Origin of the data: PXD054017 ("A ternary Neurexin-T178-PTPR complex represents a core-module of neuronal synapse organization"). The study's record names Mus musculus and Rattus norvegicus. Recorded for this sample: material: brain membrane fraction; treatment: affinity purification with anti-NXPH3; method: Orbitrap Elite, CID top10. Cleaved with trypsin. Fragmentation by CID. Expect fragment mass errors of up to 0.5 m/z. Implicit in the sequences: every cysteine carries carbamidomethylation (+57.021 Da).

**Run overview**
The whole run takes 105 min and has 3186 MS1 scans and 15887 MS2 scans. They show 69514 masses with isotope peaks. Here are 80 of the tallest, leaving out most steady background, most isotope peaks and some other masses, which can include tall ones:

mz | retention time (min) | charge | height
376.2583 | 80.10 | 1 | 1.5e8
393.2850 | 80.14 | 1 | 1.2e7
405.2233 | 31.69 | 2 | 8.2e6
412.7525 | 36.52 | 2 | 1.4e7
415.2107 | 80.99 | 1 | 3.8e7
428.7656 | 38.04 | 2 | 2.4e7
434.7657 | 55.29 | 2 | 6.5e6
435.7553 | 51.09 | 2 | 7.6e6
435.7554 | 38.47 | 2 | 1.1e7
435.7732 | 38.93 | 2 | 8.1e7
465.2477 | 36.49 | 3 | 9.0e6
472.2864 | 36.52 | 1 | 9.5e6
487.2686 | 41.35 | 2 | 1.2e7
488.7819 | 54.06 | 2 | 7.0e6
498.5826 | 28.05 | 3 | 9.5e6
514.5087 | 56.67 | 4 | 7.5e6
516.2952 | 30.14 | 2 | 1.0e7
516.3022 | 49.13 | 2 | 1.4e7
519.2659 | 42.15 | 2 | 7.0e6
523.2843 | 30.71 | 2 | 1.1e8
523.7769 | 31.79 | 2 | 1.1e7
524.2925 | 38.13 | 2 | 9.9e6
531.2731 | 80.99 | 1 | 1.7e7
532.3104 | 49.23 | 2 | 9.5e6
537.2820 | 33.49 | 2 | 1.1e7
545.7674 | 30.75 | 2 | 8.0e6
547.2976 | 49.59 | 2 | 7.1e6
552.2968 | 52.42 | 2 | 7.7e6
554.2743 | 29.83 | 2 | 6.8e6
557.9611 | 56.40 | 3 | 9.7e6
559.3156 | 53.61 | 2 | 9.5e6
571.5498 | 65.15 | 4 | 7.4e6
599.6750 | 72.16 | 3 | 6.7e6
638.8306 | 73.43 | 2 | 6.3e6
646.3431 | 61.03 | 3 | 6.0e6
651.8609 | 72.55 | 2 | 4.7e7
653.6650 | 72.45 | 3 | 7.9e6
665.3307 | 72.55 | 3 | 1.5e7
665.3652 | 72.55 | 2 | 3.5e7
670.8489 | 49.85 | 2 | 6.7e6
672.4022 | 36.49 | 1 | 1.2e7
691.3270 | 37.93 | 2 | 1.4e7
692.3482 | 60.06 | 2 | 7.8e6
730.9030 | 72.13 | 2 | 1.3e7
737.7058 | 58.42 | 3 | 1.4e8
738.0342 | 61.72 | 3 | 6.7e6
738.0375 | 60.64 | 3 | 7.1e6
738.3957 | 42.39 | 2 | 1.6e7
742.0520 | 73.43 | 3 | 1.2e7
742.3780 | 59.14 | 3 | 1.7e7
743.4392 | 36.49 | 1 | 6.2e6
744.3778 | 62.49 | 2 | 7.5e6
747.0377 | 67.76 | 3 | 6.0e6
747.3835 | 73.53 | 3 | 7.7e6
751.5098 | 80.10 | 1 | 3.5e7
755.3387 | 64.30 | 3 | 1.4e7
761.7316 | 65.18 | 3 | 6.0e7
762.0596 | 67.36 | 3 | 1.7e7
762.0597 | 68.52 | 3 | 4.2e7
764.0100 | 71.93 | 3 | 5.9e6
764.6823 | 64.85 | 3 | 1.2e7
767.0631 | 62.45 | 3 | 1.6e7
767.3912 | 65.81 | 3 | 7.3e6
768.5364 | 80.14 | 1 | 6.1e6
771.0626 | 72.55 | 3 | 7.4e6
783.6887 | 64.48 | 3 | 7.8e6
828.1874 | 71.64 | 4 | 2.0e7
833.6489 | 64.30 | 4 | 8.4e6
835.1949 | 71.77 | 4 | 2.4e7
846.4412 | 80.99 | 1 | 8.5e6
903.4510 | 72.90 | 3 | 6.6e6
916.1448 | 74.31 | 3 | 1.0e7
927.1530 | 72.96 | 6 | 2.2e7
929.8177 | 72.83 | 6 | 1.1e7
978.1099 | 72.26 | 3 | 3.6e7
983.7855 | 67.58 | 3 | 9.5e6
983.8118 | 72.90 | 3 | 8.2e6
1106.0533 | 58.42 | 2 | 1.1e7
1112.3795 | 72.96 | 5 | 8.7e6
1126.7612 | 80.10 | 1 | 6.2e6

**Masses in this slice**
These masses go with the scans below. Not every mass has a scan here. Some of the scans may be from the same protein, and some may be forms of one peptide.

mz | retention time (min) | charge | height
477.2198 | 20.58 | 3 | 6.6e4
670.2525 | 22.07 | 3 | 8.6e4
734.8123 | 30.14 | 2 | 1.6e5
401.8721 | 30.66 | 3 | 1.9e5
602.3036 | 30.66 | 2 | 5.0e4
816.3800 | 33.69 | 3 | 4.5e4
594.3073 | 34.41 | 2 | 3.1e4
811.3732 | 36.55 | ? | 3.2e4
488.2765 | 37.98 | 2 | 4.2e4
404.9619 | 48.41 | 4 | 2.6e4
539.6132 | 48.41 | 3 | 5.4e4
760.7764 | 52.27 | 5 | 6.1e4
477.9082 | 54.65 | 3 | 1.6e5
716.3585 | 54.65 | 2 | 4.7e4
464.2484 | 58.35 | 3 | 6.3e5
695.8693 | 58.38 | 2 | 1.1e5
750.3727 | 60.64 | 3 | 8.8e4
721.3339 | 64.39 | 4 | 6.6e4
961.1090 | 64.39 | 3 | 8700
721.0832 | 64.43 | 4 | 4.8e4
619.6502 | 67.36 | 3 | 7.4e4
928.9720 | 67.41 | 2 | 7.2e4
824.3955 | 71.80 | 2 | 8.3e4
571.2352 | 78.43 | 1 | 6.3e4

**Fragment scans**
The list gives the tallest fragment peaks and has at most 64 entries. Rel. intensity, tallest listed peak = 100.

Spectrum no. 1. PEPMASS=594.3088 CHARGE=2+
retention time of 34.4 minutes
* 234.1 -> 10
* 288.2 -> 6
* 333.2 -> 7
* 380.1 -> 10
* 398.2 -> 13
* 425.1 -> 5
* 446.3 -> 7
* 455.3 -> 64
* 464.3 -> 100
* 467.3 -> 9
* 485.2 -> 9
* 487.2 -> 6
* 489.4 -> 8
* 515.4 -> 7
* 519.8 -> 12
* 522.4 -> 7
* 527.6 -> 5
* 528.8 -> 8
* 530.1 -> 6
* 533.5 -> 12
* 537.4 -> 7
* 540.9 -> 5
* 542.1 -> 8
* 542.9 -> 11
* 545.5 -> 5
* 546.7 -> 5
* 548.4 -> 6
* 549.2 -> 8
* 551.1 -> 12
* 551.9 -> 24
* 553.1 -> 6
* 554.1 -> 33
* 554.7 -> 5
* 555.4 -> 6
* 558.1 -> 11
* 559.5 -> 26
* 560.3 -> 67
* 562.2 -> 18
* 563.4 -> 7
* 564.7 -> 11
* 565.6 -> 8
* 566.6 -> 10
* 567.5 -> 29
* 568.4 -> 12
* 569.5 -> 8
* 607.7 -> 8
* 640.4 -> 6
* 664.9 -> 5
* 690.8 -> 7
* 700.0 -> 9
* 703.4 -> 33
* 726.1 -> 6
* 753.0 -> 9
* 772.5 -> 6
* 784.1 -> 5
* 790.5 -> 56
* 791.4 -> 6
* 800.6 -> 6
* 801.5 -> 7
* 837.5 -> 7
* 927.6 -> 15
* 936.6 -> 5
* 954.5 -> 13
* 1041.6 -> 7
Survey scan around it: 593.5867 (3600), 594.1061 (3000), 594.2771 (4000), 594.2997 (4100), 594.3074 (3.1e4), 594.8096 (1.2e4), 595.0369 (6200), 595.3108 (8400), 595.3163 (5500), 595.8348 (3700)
Peak assignments:
234.1 y2
333.2 y3
446.3 y4
533.5 y5
703.4 y7
790.5 y8
927.6 y9
464.3 y9++
528.8 y10++
398.2 b3
485.2 b4
954.5 b9
1041.6 b10
515.4 y5-H2O
772.5 y8-H2O
455.3 y9-H2O++
519.8 y10-H2O++
380.1 b3-H2O
467.3 b4-H2O
837.5 b8-H2O
936.6 b9-H2O
791.4 y8 isotope
Hits:
1) MEHSIGSIVSK | 0.99

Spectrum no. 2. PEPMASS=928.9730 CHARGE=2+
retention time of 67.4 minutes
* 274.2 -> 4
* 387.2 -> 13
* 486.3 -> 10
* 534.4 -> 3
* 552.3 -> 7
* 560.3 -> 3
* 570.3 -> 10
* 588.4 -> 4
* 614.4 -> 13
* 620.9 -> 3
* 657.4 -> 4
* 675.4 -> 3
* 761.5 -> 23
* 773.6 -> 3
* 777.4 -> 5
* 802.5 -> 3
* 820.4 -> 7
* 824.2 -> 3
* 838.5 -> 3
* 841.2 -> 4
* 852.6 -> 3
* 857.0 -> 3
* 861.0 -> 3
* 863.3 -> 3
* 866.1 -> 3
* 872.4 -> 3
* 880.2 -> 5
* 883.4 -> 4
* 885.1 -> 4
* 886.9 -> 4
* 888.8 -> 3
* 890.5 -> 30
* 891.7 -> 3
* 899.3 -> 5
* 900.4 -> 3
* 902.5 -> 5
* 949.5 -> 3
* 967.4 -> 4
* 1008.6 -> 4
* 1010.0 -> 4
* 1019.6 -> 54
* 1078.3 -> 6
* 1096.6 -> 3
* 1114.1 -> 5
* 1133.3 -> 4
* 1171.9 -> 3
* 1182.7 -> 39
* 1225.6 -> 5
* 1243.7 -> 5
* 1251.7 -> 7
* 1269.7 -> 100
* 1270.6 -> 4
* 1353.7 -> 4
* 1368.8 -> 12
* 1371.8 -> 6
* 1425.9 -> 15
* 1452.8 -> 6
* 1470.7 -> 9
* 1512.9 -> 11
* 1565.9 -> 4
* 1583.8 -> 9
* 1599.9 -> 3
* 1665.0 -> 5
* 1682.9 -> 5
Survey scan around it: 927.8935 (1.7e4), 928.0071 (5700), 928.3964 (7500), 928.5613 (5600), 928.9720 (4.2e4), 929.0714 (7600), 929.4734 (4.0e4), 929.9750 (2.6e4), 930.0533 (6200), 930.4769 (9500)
Peak assignments:
274.2 y2
387.2 y3
486.3 y4
614.4 y5
761.5 y6
890.5 y7
1019.6 y8
1182.7 y9
1269.7 y10
1368.8 y11
1425.9 y12
1512.9 y13
1599.9 y14
857.0 y15++
588.4 b7
675.4 b8
838.5 b9
967.4 b10
1096.6 b11
1243.7 b12
1371.8 b13
1470.7 b14
1583.8 b15
1682.9 b16
1251.7 y10-H2O
570.3 b7-H2O
657.4 b8-H2O
820.4 b9-H2O
949.5 b10-H2O
1225.6 b12-H2O
1353.7 b13-H2O
1452.8 b14-H2O
1565.9 b15-H2O
1665.0 b16-H2O
560.3 a7
1270.6 y10 isotope
Hits:
1) GSISSGVSYEEFQVLVR | 0.99

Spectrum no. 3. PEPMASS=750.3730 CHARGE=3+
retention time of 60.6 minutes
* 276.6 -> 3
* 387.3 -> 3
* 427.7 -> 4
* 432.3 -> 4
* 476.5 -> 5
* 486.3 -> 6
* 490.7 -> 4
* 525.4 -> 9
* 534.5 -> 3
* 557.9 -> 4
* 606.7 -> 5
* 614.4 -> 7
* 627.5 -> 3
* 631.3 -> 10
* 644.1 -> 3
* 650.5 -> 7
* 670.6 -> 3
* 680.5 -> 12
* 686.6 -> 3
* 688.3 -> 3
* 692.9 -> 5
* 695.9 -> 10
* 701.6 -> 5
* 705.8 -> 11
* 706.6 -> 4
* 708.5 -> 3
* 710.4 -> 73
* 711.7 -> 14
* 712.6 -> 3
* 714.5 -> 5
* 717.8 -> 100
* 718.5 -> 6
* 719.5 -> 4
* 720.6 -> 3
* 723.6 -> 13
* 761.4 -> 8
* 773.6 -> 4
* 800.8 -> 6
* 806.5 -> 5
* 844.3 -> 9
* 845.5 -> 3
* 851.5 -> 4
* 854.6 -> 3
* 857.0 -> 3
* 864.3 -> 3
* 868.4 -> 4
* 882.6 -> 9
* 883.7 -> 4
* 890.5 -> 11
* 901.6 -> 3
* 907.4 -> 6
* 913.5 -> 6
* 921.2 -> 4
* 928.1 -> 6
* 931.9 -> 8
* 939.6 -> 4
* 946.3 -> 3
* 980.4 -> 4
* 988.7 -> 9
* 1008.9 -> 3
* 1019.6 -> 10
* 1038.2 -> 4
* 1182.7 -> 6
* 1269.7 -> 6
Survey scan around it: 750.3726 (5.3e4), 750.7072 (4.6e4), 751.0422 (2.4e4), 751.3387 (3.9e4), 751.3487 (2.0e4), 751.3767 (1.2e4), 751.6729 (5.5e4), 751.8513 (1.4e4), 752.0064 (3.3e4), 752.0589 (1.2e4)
Relative to scan 2, this peptide measures about 392.17 Da heavier. The peaks in common include that scan's y4, y5, y6, y7, y8, y9, y10 and y15++.
Peak assignments:
387.3 y3
486.3 y4
614.4 y5
761.4 y6
890.5 y7
1019.6 y8
1182.7 y9
1269.7 y10
857.0 y15++
650.5 b5
680.5 b12++
882.6 b15++
988.7 b17++
276.6 b5-H3PO4++
525.4 b10-H2O++
631.3 b12-H3PO4++
695.9 b13-H3PO4++
939.6 b17-H3PO4++
717.8 p-H3PO4+++
Hits:
1) RRGS[Phospho]ISSGVSYEEFQVLVR | 0.75
2) RRGSIS[Phospho]SGVSYEEFQVLVR | 0.10
3) RRGSISS[Phospho]GVSYEEFQVLVR | 0.05
Same sequence; the site is what is uncertain.

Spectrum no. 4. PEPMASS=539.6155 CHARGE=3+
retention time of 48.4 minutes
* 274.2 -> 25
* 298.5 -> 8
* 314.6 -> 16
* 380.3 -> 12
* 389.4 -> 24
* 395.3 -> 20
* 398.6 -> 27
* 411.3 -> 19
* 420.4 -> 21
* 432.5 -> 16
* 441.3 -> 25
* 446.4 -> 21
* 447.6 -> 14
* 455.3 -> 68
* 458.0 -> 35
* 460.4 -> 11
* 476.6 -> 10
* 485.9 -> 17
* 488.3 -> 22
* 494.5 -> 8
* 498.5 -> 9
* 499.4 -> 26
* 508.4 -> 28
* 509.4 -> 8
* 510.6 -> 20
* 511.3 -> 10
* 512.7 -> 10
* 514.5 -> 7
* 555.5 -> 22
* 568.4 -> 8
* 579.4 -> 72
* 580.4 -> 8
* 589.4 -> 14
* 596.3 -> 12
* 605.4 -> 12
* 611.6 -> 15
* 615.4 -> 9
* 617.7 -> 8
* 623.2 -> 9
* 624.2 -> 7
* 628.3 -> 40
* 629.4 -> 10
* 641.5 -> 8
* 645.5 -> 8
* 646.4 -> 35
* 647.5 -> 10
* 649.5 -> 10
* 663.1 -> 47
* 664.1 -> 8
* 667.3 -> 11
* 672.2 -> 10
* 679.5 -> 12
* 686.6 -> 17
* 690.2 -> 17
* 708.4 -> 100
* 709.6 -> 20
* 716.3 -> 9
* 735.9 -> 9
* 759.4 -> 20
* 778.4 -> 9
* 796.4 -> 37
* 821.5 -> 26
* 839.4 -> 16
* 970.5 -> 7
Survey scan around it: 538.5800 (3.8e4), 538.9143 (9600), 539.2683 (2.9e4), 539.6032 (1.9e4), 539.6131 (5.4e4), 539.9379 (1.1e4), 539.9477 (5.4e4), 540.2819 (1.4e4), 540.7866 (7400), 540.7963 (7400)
Peak assignments:
395.3 y3
508.4 y4
579.4 y5
708.4 y6
821.5 y7
411.3 y7++
596.3 b6
667.3 b7
796.4 b8
398.6 b8++
455.3 b9++
555.5 b11++
735.9 b14++
778.4 b8-H2O
446.4 b9-H2O++
509.4 y4 isotope
580.4 y5 isotope
709.6 y6 isotope
Hits:
1) GKGHTDAEIEAIFTK | 0.99

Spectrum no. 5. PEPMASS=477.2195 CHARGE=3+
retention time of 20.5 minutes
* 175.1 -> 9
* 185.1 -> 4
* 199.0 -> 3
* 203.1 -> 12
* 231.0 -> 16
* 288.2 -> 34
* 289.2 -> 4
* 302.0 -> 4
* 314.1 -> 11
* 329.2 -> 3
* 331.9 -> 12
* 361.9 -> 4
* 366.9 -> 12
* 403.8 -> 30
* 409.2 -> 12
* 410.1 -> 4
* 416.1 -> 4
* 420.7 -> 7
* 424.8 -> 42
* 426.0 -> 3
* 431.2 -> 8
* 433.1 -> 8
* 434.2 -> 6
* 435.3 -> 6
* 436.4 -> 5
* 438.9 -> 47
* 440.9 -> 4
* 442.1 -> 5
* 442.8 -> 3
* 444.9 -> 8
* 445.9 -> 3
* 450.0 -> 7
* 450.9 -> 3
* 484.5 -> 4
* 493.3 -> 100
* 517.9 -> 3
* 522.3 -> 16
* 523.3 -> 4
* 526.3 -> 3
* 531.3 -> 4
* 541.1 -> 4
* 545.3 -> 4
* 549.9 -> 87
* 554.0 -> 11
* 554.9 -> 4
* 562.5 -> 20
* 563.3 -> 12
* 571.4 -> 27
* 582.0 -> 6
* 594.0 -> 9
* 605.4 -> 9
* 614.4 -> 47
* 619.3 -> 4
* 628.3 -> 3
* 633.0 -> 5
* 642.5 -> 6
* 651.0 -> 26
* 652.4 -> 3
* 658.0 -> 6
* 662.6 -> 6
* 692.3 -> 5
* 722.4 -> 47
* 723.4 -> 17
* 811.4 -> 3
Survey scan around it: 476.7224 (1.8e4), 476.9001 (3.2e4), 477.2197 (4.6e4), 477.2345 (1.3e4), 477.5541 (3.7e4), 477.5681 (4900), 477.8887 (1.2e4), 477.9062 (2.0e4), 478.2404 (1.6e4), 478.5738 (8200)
Peak assignments:
175.1 y1
692.3 y5
424.8 y6++
493.3 y7++
549.9 y8++
366.9 y8+++
614.4 y9++
658.0 y10++
438.9 y10+++
203.1 b2
331.9 b3
628.3 b10++
545.3 y4-H2O
605.4 y9-H2O++
185.1 b2-H2O
314.1 b3-H2O
Hits:
1) DSEIHREQMER | 0.98

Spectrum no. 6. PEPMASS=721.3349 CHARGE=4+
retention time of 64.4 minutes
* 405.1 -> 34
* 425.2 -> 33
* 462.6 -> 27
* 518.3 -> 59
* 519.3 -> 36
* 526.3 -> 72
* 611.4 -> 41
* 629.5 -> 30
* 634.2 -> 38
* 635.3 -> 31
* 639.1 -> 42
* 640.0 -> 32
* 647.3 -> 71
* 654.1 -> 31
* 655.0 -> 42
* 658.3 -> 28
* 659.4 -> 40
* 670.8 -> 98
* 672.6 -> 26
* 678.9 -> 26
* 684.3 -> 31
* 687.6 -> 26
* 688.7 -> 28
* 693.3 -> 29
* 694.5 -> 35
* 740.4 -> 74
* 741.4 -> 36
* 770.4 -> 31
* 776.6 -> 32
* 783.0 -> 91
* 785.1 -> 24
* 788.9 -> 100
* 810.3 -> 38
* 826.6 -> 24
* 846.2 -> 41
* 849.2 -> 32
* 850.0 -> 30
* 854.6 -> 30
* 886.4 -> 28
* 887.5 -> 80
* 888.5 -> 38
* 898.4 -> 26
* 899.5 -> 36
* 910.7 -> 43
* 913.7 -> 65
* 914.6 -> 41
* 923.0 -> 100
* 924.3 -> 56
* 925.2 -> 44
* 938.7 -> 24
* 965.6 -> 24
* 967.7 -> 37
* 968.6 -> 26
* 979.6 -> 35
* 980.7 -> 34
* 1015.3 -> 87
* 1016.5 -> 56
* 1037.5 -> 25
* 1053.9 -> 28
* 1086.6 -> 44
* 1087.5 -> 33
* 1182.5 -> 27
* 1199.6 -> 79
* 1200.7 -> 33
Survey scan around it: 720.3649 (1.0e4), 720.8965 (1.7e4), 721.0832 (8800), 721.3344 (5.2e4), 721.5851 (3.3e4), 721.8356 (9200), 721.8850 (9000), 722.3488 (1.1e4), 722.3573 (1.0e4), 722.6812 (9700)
Peak assignments:
405.1 y3
518.3 y4
647.3 y5
849.2 y14++
923.0 y15++
979.6 y16++
1015.3 y17++
611.4 b6
924.3 b9
462.6 b9++
1037.5 b10
910.7 b16++
1053.9 b19++
1182.5 b21++
826.6 b22+++
788.9 b14++ or b21+++
Hits:
1) GHTDAEIEAIFTKYDQDGDQELTER picked at isotope +1 | 0.99

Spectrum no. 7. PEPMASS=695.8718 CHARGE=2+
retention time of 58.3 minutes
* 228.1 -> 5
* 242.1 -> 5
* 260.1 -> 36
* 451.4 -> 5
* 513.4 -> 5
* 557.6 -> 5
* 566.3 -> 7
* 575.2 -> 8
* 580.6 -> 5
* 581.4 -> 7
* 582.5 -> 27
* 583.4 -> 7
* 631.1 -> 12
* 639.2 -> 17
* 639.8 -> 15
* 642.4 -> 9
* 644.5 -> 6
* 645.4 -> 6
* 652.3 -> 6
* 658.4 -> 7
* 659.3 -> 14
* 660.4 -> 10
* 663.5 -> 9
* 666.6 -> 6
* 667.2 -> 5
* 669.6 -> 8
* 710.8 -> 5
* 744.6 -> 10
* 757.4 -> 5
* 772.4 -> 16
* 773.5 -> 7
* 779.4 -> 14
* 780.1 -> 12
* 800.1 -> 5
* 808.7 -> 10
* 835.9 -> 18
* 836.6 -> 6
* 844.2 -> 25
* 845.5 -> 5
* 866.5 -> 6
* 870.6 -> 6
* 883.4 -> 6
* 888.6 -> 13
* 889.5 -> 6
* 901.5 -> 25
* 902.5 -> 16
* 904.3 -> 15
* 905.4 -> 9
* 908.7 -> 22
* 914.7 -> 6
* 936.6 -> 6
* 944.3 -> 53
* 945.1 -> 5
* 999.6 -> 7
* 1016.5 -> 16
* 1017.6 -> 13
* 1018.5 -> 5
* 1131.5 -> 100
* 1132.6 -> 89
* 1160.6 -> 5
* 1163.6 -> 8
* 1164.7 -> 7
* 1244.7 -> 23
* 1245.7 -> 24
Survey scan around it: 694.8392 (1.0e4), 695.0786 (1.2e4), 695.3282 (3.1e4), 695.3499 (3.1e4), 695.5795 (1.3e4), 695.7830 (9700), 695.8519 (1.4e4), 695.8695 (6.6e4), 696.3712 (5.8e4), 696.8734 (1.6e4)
Peak assignments:
260.1 y2
659.3 y5
772.4 y6
901.5 y7
451.4 y7++
1163.6 y9
582.5 y9++
639.8 y10++
228.1 b2
888.6 b7
1131.5 b9
1244.7 b10
242.1 y2-H2O
642.4 y5-NH3
883.4 y7-H2O
870.6 b7-H2O
1016.5 y8 or b8
773.5 y6 isotope
889.5 b7 isotope
902.5 y7 isotope
1132.6 b9 isotope
1164.7 y9 isotope
Hits:
1) LNFDELRQDLK | 0.99

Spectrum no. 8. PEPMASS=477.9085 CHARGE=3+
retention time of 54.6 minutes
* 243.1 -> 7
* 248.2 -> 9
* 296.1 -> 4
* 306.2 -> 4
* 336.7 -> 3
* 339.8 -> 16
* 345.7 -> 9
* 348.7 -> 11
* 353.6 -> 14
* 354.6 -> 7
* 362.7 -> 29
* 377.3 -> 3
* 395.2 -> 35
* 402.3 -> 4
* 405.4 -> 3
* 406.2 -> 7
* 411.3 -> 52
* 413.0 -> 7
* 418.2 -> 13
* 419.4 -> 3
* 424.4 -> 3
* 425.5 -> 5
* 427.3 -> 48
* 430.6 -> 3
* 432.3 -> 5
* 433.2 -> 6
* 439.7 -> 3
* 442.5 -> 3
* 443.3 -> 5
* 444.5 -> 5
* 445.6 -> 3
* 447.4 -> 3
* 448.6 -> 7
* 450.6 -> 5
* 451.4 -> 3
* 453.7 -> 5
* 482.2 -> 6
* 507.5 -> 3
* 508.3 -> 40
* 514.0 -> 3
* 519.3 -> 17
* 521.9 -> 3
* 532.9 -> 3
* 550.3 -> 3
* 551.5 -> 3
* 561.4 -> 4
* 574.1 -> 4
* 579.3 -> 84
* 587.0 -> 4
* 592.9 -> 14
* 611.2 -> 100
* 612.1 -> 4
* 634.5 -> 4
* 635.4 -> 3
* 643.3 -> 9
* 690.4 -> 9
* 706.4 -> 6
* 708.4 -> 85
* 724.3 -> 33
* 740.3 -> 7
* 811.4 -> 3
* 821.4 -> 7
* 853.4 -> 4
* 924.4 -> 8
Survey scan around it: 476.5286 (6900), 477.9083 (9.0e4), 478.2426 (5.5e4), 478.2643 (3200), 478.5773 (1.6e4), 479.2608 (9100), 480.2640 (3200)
Relative to scan 4, the neutral mass is about 185.12 Da lighter. Recurring here: that scan's y3, y4, y5, y6, y7 and y7++. Moved by the same mass, divided by the ion's charge: scan 4's b7 to 482.2 (b5 here), b8 to 611.2 (b6 here), b8++ to 306.2 (b6++ here), b9++ to 362.7 (b7++ here), b14++ to 643.3 (b12++ here).
Peak assignments:
248.2 y2
395.2 y3
508.3 y4
579.3 y5
708.4 y6
821.4 y7
411.3 y7++
296.1 b3
482.2 b5
611.2 b6
306.2 b6++
724.3 b7
362.7 b7++
853.4 b8
427.3 b8++
924.4 b9
519.3 b10++
592.9 b11++
643.3 b12++
561.4 y5-H2O
690.4 y6-H2O
345.7 y6-H2O++
353.6 b7-H2O++
418.2 b8-H2O++
612.1 b6 isotope
Hits:
1) GHTDAEIEAIFTK | 0.99

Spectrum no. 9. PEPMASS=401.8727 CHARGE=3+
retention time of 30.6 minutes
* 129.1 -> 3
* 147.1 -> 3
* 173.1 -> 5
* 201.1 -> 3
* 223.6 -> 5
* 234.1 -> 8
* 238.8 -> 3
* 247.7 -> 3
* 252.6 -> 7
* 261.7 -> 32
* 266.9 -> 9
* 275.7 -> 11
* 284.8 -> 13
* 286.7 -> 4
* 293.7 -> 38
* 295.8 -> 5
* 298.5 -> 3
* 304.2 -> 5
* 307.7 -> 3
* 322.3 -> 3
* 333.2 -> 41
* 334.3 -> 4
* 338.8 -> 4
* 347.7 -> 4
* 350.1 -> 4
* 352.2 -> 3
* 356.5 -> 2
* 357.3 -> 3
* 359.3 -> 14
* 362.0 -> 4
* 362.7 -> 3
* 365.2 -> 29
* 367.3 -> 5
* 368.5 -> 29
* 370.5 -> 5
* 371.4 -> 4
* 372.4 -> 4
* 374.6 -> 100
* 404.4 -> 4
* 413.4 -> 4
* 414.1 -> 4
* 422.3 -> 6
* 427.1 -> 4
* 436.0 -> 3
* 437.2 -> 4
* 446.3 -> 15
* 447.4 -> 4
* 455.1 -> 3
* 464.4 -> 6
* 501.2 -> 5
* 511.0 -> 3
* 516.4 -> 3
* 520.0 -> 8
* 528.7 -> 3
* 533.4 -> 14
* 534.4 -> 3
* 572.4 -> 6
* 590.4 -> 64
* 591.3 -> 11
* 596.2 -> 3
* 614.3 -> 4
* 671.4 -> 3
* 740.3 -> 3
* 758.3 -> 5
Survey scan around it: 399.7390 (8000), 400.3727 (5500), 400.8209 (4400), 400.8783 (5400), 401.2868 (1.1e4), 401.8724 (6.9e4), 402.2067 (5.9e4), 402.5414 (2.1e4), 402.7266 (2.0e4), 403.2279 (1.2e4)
Compared with scan 1, this peptide measures about 15.99 Da heavier. Shared peaks include scan 1's y2, y3, y4, y5 and y9++. Moved by the same mass: that scan's b3 to 414.1, b4 to 501.2.
Peak assignments:
147.1 y1
234.1 y2
333.2 y3
446.3 y4
533.4 y5
590.4 y6
295.8 y6++
464.4 y9++
414.1 b3
501.2 b4
614.3 b5
671.4 b6
758.3 b7
129.1 y1-H2O
520.0 y10-H2O++
740.3 b7-H2O
447.4 y4 isotope
534.4 y5 isotope
591.3 y6 isotope
Hits:
1) M[Oxidation]EHSIGSIVSK | 0.99

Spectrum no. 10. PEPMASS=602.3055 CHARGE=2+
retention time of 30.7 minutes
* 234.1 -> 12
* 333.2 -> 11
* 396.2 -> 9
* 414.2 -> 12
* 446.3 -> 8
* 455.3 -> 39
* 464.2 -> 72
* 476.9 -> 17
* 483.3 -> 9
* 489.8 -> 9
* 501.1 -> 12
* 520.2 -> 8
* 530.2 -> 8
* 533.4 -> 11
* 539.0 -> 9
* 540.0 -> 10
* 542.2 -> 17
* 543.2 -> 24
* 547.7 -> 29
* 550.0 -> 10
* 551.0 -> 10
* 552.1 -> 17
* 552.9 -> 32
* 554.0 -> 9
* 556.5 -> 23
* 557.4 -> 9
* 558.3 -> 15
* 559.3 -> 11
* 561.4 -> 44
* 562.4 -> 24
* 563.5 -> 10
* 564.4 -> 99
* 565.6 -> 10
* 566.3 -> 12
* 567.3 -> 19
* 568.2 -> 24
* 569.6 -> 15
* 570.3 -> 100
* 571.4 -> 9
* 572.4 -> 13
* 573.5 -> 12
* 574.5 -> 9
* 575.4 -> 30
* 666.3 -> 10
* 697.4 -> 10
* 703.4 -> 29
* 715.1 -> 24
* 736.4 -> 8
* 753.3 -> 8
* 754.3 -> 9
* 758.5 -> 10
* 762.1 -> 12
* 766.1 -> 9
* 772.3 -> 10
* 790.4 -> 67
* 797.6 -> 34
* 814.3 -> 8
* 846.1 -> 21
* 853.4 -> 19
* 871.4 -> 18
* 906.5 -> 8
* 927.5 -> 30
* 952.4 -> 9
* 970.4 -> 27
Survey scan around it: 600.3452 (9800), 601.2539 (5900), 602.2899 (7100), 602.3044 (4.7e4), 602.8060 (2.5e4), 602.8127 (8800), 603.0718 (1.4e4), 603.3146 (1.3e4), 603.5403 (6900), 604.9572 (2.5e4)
The same neutral mass as scan 9, at another charge and at about the same time. Recurring here: that scan's b3, b4, y2, y3, y4, y5 and y9++.
Peak assignments:
234.1 y2
333.2 y3
446.3 y4
533.4 y5
703.4 y7
790.4 y8
927.5 y9
464.2 y9++
414.2 b3
501.1 b4
871.4 b8
970.4 b9
396.2 b3-H2O
853.4 b8-H2O
952.4 b9-H2O
Hits:
1) M[Oxidation]EHSIGSIVSK | 0.99

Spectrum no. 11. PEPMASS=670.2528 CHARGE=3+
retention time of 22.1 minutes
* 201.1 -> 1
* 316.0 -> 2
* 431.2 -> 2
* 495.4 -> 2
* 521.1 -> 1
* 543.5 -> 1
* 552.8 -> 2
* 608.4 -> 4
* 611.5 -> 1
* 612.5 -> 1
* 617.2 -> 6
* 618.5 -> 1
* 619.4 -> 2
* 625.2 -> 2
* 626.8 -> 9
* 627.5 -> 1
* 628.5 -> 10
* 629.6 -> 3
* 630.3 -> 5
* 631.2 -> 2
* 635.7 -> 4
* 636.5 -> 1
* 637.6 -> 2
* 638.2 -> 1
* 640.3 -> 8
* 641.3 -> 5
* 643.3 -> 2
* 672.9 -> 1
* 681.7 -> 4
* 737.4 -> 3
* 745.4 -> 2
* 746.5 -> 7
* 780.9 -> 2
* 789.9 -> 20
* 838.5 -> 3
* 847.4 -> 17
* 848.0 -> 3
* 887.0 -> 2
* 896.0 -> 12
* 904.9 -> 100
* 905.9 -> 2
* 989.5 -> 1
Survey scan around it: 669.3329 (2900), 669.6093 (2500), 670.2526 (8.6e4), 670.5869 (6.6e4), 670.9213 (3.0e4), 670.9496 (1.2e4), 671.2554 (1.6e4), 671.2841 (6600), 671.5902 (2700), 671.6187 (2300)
Peak assignments:
630.3 y6
552.8 y10++
617.2 y11++
746.5 y13++
789.9 y14++
847.4 y15++
904.9 y16++
608.4 y11-H2O++
737.4 y13-H2O++
780.9 y14-H2O++
838.5 y15-H2O++
896.0 y16-H2O++
631.2 y6 isotope
Hits:
1) SLDDSEEEDDEDSGHSSR | 0.99

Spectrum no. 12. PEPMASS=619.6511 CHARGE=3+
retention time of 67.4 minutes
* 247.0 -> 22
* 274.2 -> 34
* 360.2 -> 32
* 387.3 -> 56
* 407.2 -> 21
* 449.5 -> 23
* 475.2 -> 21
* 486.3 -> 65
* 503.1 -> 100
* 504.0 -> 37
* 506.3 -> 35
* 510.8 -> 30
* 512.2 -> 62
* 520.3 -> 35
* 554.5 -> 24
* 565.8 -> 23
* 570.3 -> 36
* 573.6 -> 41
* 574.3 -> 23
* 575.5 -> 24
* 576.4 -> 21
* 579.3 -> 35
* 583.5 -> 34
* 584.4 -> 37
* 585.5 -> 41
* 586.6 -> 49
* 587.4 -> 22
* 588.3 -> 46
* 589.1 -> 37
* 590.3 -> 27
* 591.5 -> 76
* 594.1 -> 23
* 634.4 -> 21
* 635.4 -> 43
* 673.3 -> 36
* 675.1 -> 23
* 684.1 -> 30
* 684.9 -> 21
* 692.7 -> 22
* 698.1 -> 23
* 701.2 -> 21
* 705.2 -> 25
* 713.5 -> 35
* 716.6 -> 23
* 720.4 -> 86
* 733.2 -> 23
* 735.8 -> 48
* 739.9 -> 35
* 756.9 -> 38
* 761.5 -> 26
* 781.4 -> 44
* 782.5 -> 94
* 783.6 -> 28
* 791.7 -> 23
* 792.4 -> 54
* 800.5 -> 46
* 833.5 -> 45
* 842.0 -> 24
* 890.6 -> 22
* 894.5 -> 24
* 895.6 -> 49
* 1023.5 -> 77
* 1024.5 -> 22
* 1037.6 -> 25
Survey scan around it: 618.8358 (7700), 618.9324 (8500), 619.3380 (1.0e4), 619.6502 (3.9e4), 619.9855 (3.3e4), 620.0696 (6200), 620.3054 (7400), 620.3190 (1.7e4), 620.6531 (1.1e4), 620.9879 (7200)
Same neutral mass as scan 2, in a different charge state and at about the same time. Recurring here: that scan's b7, y2, y3, y4, y6 and y7.
Peak assignments:
274.2 y2
387.3 y3
486.3 y4
761.5 y6
890.6 y7
635.4 y10++
713.5 y12++
756.9 y13++
800.5 y14++
588.3 b7
735.8 b14++
792.4 b15++
842.0 b16++
475.2 b10-H2O++
Hits:
1) GSISSGVSYEEFQVLVR | 0.99

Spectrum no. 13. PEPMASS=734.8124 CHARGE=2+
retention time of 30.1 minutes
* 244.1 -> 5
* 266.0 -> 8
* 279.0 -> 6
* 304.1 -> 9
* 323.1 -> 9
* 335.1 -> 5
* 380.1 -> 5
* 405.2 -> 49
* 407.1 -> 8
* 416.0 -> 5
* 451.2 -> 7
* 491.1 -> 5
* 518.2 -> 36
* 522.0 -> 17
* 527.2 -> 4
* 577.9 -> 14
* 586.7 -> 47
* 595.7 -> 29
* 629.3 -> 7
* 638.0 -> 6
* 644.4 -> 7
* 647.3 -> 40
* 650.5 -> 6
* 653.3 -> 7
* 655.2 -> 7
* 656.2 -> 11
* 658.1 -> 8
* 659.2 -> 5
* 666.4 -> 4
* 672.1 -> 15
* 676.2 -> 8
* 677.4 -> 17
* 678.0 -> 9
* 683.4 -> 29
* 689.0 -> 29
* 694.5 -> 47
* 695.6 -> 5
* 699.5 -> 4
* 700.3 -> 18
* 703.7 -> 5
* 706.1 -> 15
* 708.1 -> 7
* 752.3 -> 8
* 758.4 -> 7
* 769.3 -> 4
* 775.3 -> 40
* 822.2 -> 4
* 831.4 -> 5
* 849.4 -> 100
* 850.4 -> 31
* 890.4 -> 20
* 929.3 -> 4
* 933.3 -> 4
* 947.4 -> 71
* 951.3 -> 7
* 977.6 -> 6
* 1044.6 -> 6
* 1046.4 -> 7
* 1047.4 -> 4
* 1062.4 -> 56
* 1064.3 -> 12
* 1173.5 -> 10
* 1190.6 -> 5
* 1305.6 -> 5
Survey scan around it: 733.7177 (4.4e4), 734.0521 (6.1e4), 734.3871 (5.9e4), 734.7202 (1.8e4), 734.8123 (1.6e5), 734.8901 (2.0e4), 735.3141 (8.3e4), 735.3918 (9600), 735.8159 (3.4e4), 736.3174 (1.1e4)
Peak assignments:
304.1 y2
405.2 y3
518.2 y4
647.3 y5
775.3 y6
890.4 y7
947.4 y8
1062.4 y9
1190.6 y10
595.7 y10++
1305.6 y11
653.3 y11++
279.0 b2
407.1 b3
522.0 b4
822.2 b7
951.3 b8
1064.3 b9
629.3 y5-H2O
758.4 y6-NH3
929.3 y8-H2O
1173.5 y10-NH3
586.7 y10-H2O++
676.2 b6-H2O
933.3 b8-H2O
1046.4 b9-H2O
Hits:
1) YDQDGDQELTER | 0.99

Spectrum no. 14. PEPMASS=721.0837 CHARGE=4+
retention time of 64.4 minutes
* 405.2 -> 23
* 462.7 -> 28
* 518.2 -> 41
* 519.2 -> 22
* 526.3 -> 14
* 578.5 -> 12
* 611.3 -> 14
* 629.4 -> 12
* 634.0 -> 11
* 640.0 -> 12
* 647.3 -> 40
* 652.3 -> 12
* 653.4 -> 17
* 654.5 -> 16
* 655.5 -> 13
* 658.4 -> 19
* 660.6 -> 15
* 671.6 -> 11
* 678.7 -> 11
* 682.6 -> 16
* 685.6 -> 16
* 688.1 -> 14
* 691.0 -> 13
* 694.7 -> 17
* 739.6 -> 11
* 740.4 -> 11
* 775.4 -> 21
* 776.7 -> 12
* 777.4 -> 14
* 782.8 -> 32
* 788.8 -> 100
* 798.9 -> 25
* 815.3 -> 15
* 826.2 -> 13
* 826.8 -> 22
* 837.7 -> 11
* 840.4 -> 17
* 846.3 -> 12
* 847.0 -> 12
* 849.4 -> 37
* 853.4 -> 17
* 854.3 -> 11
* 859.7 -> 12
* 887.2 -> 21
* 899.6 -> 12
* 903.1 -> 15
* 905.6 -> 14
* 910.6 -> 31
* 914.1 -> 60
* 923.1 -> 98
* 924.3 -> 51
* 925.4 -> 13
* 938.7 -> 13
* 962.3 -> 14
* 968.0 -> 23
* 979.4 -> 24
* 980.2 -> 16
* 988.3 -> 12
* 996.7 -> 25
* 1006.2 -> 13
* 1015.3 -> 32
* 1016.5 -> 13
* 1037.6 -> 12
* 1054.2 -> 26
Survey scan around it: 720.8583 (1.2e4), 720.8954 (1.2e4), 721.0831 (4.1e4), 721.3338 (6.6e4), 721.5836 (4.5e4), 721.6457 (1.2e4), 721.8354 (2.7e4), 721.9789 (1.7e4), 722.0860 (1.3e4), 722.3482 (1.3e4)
Against scan 13, the neutral mass is about 1412.70 Da heavier. Recurring here: scan 13's y3, y4, y5 and y6.
Peak assignments:
405.2 y3
518.2 y4
647.3 y5
775.4 y6
798.9 y13++
849.4 y14++
923.1 y15++
979.4 y16++
1015.3 y17++
611.3 b6
853.4 b8
462.7 b9++
788.8 b14++
846.3 b15++
910.6 b16++
968.0 b17++
996.7 b18++
1054.2 b19++
653.4 y11++ or y16+++
854.3 b8 isotope
Hits:
1) GHTDAEIEAIFTKYDQDGDQELTER | 0.99

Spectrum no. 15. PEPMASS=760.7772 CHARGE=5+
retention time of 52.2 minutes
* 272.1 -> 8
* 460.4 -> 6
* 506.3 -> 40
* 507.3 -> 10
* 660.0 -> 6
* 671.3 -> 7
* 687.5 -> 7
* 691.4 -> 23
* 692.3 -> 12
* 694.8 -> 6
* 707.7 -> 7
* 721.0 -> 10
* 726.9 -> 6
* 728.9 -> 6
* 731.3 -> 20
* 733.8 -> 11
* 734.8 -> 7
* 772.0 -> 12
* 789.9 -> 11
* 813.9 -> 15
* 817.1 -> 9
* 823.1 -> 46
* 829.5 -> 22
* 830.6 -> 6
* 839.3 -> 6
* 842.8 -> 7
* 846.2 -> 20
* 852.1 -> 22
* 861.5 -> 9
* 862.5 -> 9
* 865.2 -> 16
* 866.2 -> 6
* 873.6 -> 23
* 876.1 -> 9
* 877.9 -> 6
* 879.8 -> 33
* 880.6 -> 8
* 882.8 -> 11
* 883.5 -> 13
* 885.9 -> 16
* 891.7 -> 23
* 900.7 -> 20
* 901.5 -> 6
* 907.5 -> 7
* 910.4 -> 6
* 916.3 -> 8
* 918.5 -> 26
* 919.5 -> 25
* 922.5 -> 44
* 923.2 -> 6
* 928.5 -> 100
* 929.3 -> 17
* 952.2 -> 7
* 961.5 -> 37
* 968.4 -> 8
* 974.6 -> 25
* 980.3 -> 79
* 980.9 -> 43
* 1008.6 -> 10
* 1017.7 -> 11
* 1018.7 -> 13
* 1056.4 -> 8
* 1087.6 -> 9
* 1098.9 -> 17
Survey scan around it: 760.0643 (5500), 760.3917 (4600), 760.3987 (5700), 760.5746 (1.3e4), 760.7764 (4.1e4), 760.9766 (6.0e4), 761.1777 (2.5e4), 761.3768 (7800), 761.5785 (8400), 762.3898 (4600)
Peak assignments:
272.1 y2
506.3 y4
691.4 y6
861.5 y8
918.5 y9
1017.7 y10
842.8 y17++
772.0 b12++
829.5 b13++
865.2 b14++
900.7 b15++
789.9 b21+++
823.1 b22+++
852.1 b23+++
928.5 b25+++
961.5 b26+++
980.3 b27+++
507.3 y4 isotope
692.3 y6 isotope
Hits:
1) LVREELERWESDDAASQTGHGVSTQVGLGGQPHPR picked at isotope +1 | 0.98

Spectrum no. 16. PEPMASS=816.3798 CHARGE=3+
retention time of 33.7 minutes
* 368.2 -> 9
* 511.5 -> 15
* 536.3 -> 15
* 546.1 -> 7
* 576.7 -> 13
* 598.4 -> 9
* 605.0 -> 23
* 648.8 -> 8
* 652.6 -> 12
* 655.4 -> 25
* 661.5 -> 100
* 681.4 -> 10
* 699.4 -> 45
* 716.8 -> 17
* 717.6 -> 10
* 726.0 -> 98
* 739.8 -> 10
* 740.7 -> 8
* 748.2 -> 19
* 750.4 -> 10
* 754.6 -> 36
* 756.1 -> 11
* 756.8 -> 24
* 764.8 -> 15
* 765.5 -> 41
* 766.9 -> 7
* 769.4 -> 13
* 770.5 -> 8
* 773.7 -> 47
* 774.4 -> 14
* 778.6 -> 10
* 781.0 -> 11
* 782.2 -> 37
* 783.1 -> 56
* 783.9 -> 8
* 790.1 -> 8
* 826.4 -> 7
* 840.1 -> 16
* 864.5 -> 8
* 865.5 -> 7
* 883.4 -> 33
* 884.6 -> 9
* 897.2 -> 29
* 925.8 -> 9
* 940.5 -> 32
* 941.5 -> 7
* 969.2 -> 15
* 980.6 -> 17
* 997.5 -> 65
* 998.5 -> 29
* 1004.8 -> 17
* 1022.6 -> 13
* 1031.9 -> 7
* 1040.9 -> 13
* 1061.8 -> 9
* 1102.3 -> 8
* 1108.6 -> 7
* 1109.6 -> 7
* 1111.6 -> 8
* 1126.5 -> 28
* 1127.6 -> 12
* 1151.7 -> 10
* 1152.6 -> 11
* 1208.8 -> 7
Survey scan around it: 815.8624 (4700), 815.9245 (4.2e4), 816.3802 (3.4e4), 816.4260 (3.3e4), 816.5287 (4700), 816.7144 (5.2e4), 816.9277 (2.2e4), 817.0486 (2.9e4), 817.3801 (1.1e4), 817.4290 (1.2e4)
Peak assignments:
598.4 y6
655.4 y7
769.4 y8
826.4 y9
883.4 y10
940.5 y11
997.5 y12
1126.5 y13
648.8 y15++
1040.9 y23++
368.2 b3
864.5 b8
1022.6 b10
1151.7 b11
1208.8 b12
605.0 b12++
661.5 b13++
726.0 b14++
754.6 b15++
783.1 b16++
840.1 b18++
897.2 b19++
925.8 b20++
969.2 b21++
1004.8 b22++
1061.8 b23++
1108.6 y13-H2O
652.6 b13-H2O++
1102.3 b24-H2O++
770.5 y8 isotope
884.6 y10 isotope
941.5 y11 isotope
998.5 y12 isotope
1127.6 y13 isotope
Hits:
1) NPRPPSSQSAEGLEGGGGNGSANVHA | 0.99

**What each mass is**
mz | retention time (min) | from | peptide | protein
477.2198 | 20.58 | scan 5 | DSEIHREQMER | Pkd2
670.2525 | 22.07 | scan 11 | SLDDSEEEDDEDSGHSSR | Pkd2
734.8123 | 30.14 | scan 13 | YDQDGDQELTER | Pkd2
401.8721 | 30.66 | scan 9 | M[Oxidation]EHSIGSIVSK | Pkd2
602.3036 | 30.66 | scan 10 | M[Oxidation]EHSIGSIVSK | Pkd2
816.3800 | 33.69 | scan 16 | NPRPPSSQSAEGLEGGGGNGSANVHA | Pkd2
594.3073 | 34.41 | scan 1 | MEHSIGSIVSK | Pkd2
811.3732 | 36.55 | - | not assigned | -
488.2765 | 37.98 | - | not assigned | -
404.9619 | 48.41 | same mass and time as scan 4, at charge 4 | GKGHTDAEIEAIFTK | Pkd2
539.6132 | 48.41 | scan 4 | GKGHTDAEIEAIFTK | Pkd2
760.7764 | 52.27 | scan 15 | LVREELERWESDDAASQTGHGVSTQVGLGGQPHPR picked at isotope +1 | Pkd2
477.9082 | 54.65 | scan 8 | GHTDAEIEAIFTK | Pkd2
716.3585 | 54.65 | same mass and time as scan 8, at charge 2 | GHTDAEIEAIFTK | Pkd2
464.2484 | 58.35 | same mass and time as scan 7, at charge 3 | LNFDELRQDLK | Pkd2
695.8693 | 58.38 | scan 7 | LNFDELRQDLK | Pkd2
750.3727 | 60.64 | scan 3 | RRGS[Phospho]ISSGVSYEEFQVLVR (site uncertain) | Pkd2
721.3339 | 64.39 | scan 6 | GHTDAEIEAIFTKYDQDGDQELTER picked at isotope +1 | Pkd2
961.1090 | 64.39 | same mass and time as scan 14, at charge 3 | GHTDAEIEAIFTKYDQDGDQELTER | Pkd2
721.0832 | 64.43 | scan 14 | GHTDAEIEAIFTKYDQDGDQELTER | Pkd2
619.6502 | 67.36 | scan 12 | GSISSGVSYEEFQVLVR | Pkd2
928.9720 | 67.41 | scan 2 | GSISSGVSYEEFQVLVR | Pkd2
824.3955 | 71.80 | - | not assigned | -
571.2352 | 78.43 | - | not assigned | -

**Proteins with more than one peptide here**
- Scans 1, 2, 3, 4, 5, 6, 7, 8, 9, 10, 11, 12, 13, 14, 15 and 16: 12 peptides of Polycystin-2 (Pkd2, O35245). These scans cover residues 734-771, 806-842, 847-857 and 895-966 of its 966 residues.